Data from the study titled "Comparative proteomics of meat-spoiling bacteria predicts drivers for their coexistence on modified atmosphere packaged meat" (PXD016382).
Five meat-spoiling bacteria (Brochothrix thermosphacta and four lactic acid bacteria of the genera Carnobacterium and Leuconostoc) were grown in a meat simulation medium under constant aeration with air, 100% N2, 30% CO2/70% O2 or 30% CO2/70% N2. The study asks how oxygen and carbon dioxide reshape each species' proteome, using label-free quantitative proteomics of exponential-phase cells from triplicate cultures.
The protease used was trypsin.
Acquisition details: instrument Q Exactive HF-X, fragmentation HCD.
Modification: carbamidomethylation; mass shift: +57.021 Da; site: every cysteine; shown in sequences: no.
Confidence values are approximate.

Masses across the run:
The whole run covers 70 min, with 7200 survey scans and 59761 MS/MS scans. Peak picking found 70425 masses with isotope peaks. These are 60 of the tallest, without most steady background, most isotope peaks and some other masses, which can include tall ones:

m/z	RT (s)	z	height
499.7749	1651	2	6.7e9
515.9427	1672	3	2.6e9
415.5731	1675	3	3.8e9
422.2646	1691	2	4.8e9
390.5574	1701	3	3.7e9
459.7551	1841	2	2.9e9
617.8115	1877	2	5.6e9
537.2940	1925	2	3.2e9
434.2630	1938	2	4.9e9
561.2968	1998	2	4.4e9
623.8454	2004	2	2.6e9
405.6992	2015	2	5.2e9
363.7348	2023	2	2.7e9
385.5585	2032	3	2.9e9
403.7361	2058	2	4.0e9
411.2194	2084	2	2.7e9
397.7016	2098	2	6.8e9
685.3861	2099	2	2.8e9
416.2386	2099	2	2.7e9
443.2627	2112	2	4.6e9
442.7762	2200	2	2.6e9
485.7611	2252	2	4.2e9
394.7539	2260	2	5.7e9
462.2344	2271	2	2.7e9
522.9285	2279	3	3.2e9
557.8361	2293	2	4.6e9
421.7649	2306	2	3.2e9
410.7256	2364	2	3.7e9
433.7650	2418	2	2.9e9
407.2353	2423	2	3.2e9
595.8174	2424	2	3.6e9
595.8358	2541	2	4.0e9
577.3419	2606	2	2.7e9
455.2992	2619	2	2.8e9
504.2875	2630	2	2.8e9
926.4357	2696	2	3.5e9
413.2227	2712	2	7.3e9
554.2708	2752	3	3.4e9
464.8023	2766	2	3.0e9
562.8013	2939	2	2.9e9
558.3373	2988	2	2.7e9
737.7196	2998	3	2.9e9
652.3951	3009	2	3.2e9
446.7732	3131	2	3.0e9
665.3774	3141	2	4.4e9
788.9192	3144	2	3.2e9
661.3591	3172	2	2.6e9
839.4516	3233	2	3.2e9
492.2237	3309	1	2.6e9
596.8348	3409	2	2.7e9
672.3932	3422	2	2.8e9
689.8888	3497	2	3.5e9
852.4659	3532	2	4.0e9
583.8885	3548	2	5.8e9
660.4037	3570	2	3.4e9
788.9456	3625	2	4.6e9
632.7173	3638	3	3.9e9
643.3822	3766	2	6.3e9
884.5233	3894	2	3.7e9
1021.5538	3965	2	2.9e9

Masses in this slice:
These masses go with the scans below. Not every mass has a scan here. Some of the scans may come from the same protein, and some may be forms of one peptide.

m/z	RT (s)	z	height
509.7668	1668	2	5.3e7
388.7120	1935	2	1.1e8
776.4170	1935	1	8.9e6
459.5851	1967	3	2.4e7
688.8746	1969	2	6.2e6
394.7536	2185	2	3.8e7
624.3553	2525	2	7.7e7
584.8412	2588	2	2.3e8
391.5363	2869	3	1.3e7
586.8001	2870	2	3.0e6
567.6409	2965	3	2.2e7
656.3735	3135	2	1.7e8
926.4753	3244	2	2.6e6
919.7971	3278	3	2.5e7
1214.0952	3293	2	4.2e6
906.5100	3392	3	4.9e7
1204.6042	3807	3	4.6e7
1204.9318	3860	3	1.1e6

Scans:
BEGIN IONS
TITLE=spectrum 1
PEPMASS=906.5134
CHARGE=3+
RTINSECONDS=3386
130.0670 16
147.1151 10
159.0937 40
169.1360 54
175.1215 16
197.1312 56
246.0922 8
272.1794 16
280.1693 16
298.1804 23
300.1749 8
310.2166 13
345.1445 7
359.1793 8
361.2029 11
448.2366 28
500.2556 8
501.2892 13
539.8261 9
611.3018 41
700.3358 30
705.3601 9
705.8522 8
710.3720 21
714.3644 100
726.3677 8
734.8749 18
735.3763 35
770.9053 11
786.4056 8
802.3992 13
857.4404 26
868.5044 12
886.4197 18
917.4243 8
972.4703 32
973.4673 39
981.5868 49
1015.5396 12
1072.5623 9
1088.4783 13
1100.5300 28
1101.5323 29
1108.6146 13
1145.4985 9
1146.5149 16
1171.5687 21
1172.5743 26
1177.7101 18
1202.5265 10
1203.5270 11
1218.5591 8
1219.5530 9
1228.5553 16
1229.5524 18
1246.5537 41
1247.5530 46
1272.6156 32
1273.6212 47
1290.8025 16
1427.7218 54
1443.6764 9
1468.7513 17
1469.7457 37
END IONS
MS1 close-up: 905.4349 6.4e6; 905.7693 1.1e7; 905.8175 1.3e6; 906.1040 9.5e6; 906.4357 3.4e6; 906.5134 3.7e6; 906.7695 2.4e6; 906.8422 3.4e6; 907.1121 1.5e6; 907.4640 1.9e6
Call: AKEQAVLAGIPVIPGSNGPVSDLEEVK, 0.90
Ions assigned:
| m/z | ion |
|---|---|
| 147.1151 | y1 |
| 300.1749 | y5-18^2+ |
| 310.2166 | IPV internal |
| 539.8261 | b11^2+ |
| 705.3601 | y14-18^2+ |
| 705.8522 | y14-17^2+ |
| 714.3644 | y14^2+ |
| 770.9053 | y15^2+ |
| 802.3992 | y7-17 |
| 868.5044 | b9 |
| 981.5868 | b10 |
| 1015.5396 | y9 |
| 1072.5623 | y10 |
| 1177.7101 | b12 |
| 1273.6212 | y12 |
| 1290.8025 | b13 |
| 1427.7218 | y14 |

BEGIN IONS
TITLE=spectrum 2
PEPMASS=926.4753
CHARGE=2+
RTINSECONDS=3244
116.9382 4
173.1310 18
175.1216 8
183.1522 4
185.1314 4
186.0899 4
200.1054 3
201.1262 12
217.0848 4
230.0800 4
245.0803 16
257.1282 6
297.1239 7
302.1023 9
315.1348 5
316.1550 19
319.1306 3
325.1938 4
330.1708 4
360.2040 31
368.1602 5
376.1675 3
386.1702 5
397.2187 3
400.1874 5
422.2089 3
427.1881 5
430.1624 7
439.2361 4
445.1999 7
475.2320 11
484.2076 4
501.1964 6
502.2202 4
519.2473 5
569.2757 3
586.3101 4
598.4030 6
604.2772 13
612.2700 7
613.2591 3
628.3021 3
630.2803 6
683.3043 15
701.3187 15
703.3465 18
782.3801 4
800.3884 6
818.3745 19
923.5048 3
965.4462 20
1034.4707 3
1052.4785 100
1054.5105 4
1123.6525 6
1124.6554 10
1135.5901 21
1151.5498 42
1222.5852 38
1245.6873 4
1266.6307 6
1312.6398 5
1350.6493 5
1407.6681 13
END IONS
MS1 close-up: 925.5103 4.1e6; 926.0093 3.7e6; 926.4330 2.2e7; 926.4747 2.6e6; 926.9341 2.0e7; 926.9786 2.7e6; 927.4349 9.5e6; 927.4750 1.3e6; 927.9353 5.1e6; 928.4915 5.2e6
Call: PLNNFMPDTGVINTYR, 0.70 / something else, 0.30
Ions assigned:
| m/z | ion |
|---|---|
| 175.1216 | y1 |
| 183.1522 | a2 |
| 325.1938 | b3 |
| 422.2089 | b4-17 |
| 439.2361 | b4 |
| 569.2757 | b5-17 |
| 586.3101 | b5 |
| 923.5048 | y8 |
| 1135.5901 | y10 |
| 1266.6307 | y11 |

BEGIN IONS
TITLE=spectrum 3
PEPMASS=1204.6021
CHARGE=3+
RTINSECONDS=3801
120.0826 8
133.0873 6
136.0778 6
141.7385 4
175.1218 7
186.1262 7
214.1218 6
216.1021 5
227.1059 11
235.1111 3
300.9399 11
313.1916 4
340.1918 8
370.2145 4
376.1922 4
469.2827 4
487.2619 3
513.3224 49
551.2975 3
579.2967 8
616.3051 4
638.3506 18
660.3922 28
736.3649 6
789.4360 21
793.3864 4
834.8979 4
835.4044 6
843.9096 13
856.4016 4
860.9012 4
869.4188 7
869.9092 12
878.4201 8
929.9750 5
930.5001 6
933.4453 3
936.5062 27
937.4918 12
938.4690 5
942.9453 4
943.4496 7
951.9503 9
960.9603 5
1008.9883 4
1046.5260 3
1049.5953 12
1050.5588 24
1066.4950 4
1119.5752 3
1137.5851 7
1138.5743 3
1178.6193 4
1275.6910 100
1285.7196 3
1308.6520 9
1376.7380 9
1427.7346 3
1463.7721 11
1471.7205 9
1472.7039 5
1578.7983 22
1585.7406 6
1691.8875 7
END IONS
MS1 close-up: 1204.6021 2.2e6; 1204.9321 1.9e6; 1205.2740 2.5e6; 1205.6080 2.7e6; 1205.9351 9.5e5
Call: NVVEHPNFISGNYNTSFIDSTPELFEFPQLR, 0.99
Ions assigned:
| m/z | ion |
|---|---|
| 120.0826 | immonium F |
| 136.0778 | immonium Y |
| 175.1218 | y1 |
| 186.1262 | a2 |
| 214.1218 | b2 |
| 216.1021 | NT internal |
| 227.1059 | PE internal |
| 235.1111 | SF internal |
| 313.1916 | b3 |
| 340.1918 | PEL internal |
| 376.1922 | FID internal |
| 487.2619 | PELF internal |
| 513.3224 | y4 |
| 551.2975 | a5 |
| 579.2967 | b5 |
| 616.3051 | PELFE internal |
| 638.3506 | y10^2+ |
| 660.3922 | y5 |
| 736.3649 | b13^2+ |
| 789.4360 | y6 |
| 793.3864 | b14^2+ |
| 834.8979 | b15-18^2+ |
| 835.4044 | b15-18^2+ iso1 |
| 843.9096 | b15^2+ |
| 878.4201 | b16-18^2+ |
| 936.5062 | y7 |
| 951.9503 | b17-18^2+ |
| 960.9603 | b17^2+ |
| 1008.9883 | b18-17^2+ |
| 1049.5953 | y8 |
| 1050.5588 | b9 |
| 1066.4950 | b19-17^2+ |
| 1119.5752 | b10-18 |
| 1137.5851 | b10 |
| 1275.6910 | y10 |
| 1308.6520 | b12 |
| 1376.7380 | y11 |
| 1463.7721 | y12 |
| 1471.7205 | b13 |
| 1578.7983 | y13 |
| 1691.8875 | y14 |

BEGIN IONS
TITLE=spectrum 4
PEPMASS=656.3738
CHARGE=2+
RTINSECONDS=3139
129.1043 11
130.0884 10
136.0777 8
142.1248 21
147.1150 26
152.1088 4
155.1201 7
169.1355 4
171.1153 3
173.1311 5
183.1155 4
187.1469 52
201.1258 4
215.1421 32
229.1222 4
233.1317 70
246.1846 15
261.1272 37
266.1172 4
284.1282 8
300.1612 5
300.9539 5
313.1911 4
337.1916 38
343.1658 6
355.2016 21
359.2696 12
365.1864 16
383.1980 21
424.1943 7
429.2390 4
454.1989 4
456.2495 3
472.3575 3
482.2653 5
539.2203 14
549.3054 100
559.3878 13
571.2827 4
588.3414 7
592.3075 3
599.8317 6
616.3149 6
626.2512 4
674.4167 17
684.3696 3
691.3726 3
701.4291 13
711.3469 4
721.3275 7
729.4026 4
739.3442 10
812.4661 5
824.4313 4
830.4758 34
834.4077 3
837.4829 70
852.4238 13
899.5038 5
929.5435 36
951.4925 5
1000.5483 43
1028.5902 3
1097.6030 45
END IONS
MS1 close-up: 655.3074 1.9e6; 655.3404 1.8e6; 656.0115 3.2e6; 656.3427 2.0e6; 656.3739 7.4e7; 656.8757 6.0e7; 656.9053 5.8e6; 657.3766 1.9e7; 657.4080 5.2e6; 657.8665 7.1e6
Call: ITPYYDSLLVK, 0.99
Ions assigned:
| m/z | ion |
|---|---|
| 129.1043 | y1-18 |
| 130.0884 | y1-17 |
| 136.0777 | immonium Y |
| 147.1150 | y1 |
| 173.1311 | SL-28 internal |
| 183.1155 | SL-18 internal |
| 187.1469 | a2 |
| 201.1258 | SL internal |
| 215.1421 | b2 |
| 233.1317 | PY-28 internal |
| 246.1846 | y2 |
| 261.1272 | PY internal |
| 359.2696 | y3 |
| 424.1943 | PYY internal |
| 429.2390 | DSLL internal |
| 472.3575 | y4 |
| 539.2203 | PYYD internal |
| 549.3054 | y9^2+ |
| 559.3878 | y5 |
| 599.8317 | y10^2+ |
| 626.2512 | PYYDS internal |
| 674.4167 | y6 |
| 739.3442 | PYYDSL internal |
| 837.4829 | y7 |
| 1000.5483 | y8 |
| 1097.6030 | y9 |

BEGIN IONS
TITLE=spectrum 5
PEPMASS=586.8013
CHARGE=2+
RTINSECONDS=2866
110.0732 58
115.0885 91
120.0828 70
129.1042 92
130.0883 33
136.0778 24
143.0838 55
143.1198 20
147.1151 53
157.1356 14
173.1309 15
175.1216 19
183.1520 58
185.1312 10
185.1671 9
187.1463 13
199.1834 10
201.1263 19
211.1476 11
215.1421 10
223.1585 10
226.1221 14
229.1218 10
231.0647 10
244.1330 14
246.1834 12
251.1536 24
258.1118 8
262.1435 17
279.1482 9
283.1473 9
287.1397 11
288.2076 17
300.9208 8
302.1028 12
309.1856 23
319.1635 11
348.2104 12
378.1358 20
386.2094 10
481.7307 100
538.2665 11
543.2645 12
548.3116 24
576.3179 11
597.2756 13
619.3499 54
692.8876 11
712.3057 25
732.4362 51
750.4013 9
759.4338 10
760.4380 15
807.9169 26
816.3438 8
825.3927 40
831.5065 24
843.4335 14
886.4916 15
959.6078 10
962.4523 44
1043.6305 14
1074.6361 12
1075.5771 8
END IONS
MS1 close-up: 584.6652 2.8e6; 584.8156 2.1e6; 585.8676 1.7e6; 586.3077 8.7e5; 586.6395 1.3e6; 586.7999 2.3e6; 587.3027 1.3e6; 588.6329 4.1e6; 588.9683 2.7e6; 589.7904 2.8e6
Call: PIHLDMFGDK, 0.99
Ions assigned:
| m/z | ion |
|---|---|
| 110.0732 | immonium H |
| 120.0828 | immonium F |
| 129.1042 | y1-18 |
| 130.0883 | y1-17 |
| 147.1151 | y1 |
| 183.1520 | a2 |
| 211.1476 | b2 |
| 244.1330 | y2-18 |
| 262.1435 | y2 |
| 319.1635 | y3 |
| 348.2104 | b3 |
| 481.7307 | y8^2+ |
| 538.2665 | y9^2+ |
| 576.3179 | b5 |
| 597.2756 | y5 |
| 712.3057 | y6 |
| 825.3927 | y7 |
| 962.4523 | y8 |

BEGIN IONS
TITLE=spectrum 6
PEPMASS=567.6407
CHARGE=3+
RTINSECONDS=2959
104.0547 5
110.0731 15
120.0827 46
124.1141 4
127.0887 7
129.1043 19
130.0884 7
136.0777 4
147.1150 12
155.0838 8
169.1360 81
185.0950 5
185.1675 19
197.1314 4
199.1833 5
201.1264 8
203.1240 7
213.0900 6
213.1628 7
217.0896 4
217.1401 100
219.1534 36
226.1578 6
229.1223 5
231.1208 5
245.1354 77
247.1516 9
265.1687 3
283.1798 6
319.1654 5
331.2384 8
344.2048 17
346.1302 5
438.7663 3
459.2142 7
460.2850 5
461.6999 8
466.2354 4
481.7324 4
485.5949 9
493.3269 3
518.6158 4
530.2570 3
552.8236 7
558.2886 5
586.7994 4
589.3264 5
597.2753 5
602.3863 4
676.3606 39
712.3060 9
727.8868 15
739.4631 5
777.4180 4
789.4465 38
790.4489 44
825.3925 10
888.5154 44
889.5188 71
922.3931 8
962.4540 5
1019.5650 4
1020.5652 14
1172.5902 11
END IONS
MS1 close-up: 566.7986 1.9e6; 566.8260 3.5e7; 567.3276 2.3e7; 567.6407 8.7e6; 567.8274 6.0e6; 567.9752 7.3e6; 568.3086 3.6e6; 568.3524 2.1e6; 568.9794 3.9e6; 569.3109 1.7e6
Relative to scan 5, the neutral mass is about 528.31 Da heavier. The peaks in common include that scan's y1, y3, y5, y6, y7, y8 and y8^2+. Shifted by that mass: that scan's b2 to 739.4631 (b7 here).
Call: FVGPKPIHLDMFGDK, 0.99
Ions assigned:
| m/z | ion |
|---|---|
| 104.0547 | immonium M |
| 110.0731 | immonium H |
| 120.0827 | immonium F |
| 129.1043 | y1-18 |
| 130.0884 | y1-17 |
| 147.1150 | y1 |
| 219.1534 | a2 |
| 283.1798 | GPK internal |
| 319.1654 | y3 |
| 438.7663 | b8^2+ |
| 466.2354 | y4 |
| 481.7324 | y8^2+ |
| 485.5949 | y13^3+ |
| 518.6158 | y14^3+ |
| 552.8236 | b10^2+ |
| 586.7994 | y10^2+ |
| 597.2753 | y5 |
| 712.3060 | y6 |
| 727.8868 | y13^2+ |
| 739.4631 | b7 |
| 777.4180 | y14^2+ |
| 825.3925 | y7 |
| 962.4540 | y8 |
| 1172.5902 | y10 |
Likely interfering peptide: LMVISEELAK/2 at m/z 566.83, with b2 245.1354, y3 331.2384, b3 344.2048, y4 460.2850, y5 589.3264, y6 676.3606, y7 789.4465, y8 888.5154, y9 1019.5650

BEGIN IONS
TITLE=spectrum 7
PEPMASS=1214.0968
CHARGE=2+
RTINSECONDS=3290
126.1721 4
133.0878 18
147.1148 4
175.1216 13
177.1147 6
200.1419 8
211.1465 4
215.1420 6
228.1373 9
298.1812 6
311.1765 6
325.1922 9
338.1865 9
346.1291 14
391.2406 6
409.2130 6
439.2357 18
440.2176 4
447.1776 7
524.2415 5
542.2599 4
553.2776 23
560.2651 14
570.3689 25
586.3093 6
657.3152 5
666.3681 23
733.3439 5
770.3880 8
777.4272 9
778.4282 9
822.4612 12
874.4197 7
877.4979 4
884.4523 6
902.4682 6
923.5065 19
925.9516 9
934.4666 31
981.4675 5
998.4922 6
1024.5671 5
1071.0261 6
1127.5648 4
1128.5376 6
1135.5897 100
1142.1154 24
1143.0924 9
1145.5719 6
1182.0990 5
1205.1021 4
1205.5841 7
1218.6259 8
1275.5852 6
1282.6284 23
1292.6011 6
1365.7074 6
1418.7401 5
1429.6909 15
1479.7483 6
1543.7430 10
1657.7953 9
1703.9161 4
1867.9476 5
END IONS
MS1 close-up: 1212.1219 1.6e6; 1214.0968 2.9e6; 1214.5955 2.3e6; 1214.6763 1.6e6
Call: ITTEDPLNNFM(ox)PDTGVINTYR, 0.99
Ions assigned:
| m/z | ion |
|---|---|
| 175.1216 | y1 |
| 200.1419 | LN-28 internal |
| 211.1465 | PL internal |
| 215.1420 | b2 |
| 228.1373 | LN internal |
| 298.1812 | b3-18 |
| 325.1922 | PLN internal |
| 338.1865 | y2 |
| 346.1291 | TED internal |
| 439.2357 | y3 |
| 440.2176 | DPLN internal |
| 447.1776 | TTED internal |
| 553.2776 | y4 |
| 560.2651 | b5 |
| 586.3093 | PLNNF internal |
| 657.3152 | b6 |
| 666.3681 | y5 |
| 733.3439 | PLNNFM(ox) internal |
| 822.4612 | y7 |
| 884.4523 | b8 |
| 902.4682 | y16-64^2+ |
| 923.5065 | y8 |
| 925.9516 | y16-17^2+ |
| 934.4666 | y16^2+ |
| 981.4675 | b9-17 |
| 998.4922 | b9 |
| 1128.5376 | b10-17 |
| 1135.5897 | y10 |
| 1145.5719 | b10 |
| 1182.0990 | prec-64^2+ |
| 1205.5841 | prec-17^2+ |
| 1218.6259 | y11-64 |
| 1275.5852 | b11-17 |
| 1282.6284 | y11 |
| 1292.6011 | b11 |
| 1365.7074 | y12-64 |
| 1429.6909 | y12 |
| 1479.7483 | y13-64 |
| 1543.7430 | y13 |
| 1657.7953 | y14 |

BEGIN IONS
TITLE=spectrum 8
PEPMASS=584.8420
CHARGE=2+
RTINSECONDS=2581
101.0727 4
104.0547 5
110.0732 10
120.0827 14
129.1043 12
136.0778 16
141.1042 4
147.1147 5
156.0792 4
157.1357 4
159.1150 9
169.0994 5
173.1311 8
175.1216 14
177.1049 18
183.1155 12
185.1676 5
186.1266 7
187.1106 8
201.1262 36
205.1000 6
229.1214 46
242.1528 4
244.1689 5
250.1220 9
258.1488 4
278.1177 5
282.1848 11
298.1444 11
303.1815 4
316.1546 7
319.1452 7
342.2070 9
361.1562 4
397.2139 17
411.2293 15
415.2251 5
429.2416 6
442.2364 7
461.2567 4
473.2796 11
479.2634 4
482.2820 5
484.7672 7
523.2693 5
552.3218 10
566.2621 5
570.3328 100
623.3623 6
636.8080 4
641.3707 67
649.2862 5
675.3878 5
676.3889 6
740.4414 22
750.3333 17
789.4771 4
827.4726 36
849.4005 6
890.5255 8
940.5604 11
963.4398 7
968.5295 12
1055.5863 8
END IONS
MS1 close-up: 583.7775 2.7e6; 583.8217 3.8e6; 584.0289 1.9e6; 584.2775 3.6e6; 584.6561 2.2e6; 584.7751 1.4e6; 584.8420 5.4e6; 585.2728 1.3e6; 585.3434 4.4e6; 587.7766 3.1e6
Call: IDLSVAPPAGTK, 0.99
Ions assigned:
| m/z | ion |
|---|---|
| 129.1043 | y1-18 |
| 141.1042 | AP-28 internal |
| 147.1147 | y1 |
| 159.1150 | SV-28 internal |
| 169.0994 | AP internal |
| 187.1106 | SV internal |
| 201.1262 | a2 |
| 229.1214 | b2 |
| 258.1488 | SVA internal |
| 298.1444 | DLS-18 internal |
| 316.1546 | DLS internal |
| 342.2070 | b3 |
| 411.2293 | b4-18 |
| 415.2251 | DLSV internal |
| 429.2416 | b4 |
| 473.2796 | y5 |
| 552.3218 | y6-18 |
| 570.3328 | y6 |
| 623.3623 | y7-18 |
| 641.3707 | y7 |
| 740.4414 | y8 |
| 827.4726 | y9 |
| 940.5604 | y10 |
| 1055.5863 | y11 |

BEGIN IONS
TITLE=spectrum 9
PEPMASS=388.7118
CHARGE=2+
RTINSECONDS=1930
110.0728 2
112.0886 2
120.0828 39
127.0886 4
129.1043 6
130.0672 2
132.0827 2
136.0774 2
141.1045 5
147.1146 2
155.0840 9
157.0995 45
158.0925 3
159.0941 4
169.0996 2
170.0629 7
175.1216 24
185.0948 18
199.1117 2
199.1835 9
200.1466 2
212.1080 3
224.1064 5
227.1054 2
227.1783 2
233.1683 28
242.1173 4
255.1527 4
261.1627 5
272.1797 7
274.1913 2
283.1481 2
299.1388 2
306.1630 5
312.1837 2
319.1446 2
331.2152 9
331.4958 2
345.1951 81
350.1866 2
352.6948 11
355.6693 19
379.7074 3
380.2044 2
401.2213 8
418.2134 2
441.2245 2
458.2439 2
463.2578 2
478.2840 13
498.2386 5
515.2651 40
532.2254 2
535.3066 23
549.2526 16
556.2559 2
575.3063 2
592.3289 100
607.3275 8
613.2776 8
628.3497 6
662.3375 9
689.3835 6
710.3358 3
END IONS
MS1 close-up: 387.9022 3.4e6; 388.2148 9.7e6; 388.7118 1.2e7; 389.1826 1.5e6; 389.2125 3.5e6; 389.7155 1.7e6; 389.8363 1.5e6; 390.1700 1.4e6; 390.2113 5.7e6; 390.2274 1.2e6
Call: SPGGFGVR, 0.99
Ions assigned:
| m/z | ion |
|---|---|
| 112.0886 | immonium R-17 |
| 120.0828 | immonium F |
| 127.0886 | PG-28 internal |
| 155.0840 | PG internal |
| 157.0995 | a2 |
| 158.0925 | y1-17 |
| 175.1216 | y1 |
| 185.0948 | b2 |
| 212.1080 | PGG internal |
| 224.1064 | b3-18 |
| 242.1173 | b3 |
| 274.1913 | y2 |
| 299.1388 | b4 |
| 319.1446 | GGFG internal |
| 331.2152 | y3 |
| 345.1951 | y7^2+ |
| 379.7074 | prec-18^2+ |
| 478.2840 | y4 |
| 515.2651 | PGGFGV internal |
| 535.3066 | y5 |
| 575.3063 | y6-17 |
| 592.3289 | y6 |
| 689.3835 | y7 |

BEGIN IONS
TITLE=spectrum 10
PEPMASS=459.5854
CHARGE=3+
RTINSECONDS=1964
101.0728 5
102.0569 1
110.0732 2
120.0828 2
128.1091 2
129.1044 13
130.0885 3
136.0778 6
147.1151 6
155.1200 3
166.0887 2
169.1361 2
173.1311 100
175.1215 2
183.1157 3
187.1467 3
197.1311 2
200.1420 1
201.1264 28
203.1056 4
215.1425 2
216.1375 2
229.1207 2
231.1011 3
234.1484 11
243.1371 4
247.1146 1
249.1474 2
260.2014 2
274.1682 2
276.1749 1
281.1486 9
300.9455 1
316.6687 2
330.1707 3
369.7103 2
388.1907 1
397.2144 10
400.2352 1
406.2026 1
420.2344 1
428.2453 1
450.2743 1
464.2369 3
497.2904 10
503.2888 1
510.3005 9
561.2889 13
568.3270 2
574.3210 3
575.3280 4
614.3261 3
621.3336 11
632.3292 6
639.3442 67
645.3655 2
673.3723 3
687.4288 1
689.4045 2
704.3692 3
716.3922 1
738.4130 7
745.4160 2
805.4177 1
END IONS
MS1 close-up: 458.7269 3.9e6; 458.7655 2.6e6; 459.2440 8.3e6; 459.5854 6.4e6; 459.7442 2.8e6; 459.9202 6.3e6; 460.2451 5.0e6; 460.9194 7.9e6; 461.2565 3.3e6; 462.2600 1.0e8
Call: SKDITSIAPAM(ox)AR, 0.90
Ions assigned:
| m/z | ion |
|---|---|
| 166.0887 | b3^2+ |
| 175.1215 | y1 |
| 216.1375 | b2 |
| 249.1474 | y5-64^2+ |
| 281.1486 | y5^2+ |
| 316.6687 | b6^2+ |
| 400.2352 | y4-64 |
| 464.2369 | y4 |
| 497.2904 | y5-64 |
| 561.2889 | y5 |
| 568.3270 | y6-64 |
| 614.3261 | b6-18 |
| 632.3292 | b6 |
| 645.3655 | y12^2+ |
| 745.4160 | b7 |

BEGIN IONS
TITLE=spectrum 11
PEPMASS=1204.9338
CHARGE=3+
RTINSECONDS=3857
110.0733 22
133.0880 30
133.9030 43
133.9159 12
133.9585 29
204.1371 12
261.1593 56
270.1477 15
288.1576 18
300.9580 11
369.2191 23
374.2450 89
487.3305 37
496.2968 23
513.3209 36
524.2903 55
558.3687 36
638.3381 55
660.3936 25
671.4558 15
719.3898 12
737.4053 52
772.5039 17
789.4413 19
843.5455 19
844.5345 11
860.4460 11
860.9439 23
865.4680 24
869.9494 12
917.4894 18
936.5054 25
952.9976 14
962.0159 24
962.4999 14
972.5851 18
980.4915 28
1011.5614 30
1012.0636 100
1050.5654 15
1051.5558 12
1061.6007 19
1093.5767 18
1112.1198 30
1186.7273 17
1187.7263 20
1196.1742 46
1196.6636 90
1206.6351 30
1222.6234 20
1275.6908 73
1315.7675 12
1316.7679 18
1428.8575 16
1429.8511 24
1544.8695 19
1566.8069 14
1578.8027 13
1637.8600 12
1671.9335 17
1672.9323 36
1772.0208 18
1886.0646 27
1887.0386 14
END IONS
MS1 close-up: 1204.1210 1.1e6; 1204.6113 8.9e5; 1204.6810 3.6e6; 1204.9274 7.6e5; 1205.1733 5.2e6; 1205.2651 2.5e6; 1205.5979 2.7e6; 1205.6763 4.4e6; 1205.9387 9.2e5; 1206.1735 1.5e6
Call: NVVEHPNFISGNYN(deam)TSFIDSTPELFEFPQLR, 0.20 / NVVEHPNFISGN(deam)YNTSFIDSTPELFEFPQLR, 0.15 / NVVEHPNFISGNYNTSFIDSTPELFEFPQLR picked at isotope +1, 0.15 / something else, 0.50
Ions assigned (top candidate):
| m/z | ion |
|---|---|
| 110.0733 | immonium H |
| 496.2968 | y4-17 |
| 513.3209 | y4 |
| 660.3936 | y5 |
| 789.4413 | y6 |
| 936.5054 | y7 |
| 1275.6908 | y10 |
| 1578.8027 | y13 |

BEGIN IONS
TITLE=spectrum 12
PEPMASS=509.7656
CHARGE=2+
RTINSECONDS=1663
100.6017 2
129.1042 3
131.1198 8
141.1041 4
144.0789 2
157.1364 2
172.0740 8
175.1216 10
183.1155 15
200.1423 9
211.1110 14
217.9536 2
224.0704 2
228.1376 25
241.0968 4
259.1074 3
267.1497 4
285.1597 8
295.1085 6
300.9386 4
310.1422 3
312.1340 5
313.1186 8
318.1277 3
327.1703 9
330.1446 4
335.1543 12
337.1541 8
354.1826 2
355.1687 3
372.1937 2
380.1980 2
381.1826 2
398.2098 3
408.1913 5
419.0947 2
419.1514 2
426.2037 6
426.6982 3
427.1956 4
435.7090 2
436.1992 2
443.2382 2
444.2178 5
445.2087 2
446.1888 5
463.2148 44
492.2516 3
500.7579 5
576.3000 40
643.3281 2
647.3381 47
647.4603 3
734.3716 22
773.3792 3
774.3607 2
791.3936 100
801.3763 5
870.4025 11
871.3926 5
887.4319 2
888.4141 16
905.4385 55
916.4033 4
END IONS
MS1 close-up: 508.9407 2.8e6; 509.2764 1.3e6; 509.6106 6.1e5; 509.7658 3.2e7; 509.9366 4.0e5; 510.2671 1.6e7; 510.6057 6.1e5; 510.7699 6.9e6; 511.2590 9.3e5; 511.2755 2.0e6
Call: INGSAIQCR, 0.99
Ions assigned:
| m/z | ion |
|---|---|
| 144.0789 | NG-28 internal |
| 172.0740 | NG internal |
| 175.1216 | y1 |
| 200.1423 | a2 |
| 211.1110 | b2-17 |
| 228.1376 | b2 |
| 241.0968 | NGS-18 internal |
| 259.1074 | NGS internal |
| 267.1497 | b3-18 |
| 285.1597 | b3 |
| 318.1277 | y2-17 |
| 330.1446 | NGSA internal |
| 335.1543 | y2 |
| 354.1826 | b4-18 |
| 355.1687 | b4-17 |
| 372.1937 | b4 |
| 426.2037 | b5-17 |
| 444.2178 | y8-18^2+ |
| 446.1888 | y3-17 |
| 463.2148 | y3 |
| 500.7579 | prec-18^2+ |
| 576.3000 | y4 |
| 647.3381 | y5 |
| 734.3716 | y6 |
| 773.3792 | y7-18 |
| 774.3607 | y7-17 |
| 791.3936 | y7 |
| 887.4319 | y8-18 |
| 888.4141 | y8-17 |
| 905.4385 | y8 |

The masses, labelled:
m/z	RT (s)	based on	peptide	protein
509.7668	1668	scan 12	INGSAIQCR	Pyruvate carboxylase (A0A1D2LTM3)
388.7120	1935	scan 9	SPGGFGVR	Pyruvate carboxylase (A0A1D2LTM3)
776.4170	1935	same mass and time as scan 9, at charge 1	SPGGFGVR	Pyruvate carboxylase (A0A1D2LTM3)
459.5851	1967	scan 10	SKDITSIAPAM(ox)AR	Pyruvate carboxylase (A0A1D2LTM3)
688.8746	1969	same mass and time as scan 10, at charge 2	SKDITSIAPAM(ox)AR	Pyruvate carboxylase (A0A1D2LTM3)
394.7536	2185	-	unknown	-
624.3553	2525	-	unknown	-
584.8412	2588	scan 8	IDLSVAPPAGTK	Pyruvate carboxylase (A0A1D2LTM3)
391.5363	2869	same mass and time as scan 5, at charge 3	PIHLDMFGDK	Pyruvate carboxylase (A0A1D2LTM3)
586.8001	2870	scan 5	PIHLDMFGDK	Pyruvate carboxylase (A0A1D2LTM3)
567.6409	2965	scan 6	FVGPKPIHLDMFGDK	Pyruvate carboxylase (A0A1D2LTM3)
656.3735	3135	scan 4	ITPYYDSLLVK	Pyruvate carboxylase (A0A1D2LTM3)
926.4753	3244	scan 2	PLNNFMPDTGVINTYR (uncertain)	Pyruvate carboxylase (A0A1D2LTM3), if the peptide is right
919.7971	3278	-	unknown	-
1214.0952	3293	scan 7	ITTEDPLNNFM(ox)PDTGVINTYR	Pyruvate carboxylase (A0A1D2LTM3)
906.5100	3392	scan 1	AKEQAVLAGIPVIPGSNGPVSDLEEVK	Pyruvate carboxylase (A0A1D2LTM3)
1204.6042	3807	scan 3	NVVEHPNFISGNYNTSFIDSTPELFEFPQLR	Pyruvate carboxylase (A0A1D2LTM3)
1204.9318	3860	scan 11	NVVEHPNFISGNYN(deam)TSFIDSTPELFEFPQLR (only a guess)	Pyruvate carboxylase (A0A1D2LTM3), if the peptide is right

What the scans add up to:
- Scans 1, 3, 4, 5, 6, 7, 8, 9, 10 and 12: 10 peptides of Pyruvate carboxylase (CNY62_02285, A0A1D2LTM3). These scans cover residues 105-119, 122-148, 338-375, 387-397, 433-463, 500-511 and 553-565 of its 1144 residues. Scans 2 and 11 may belong here too.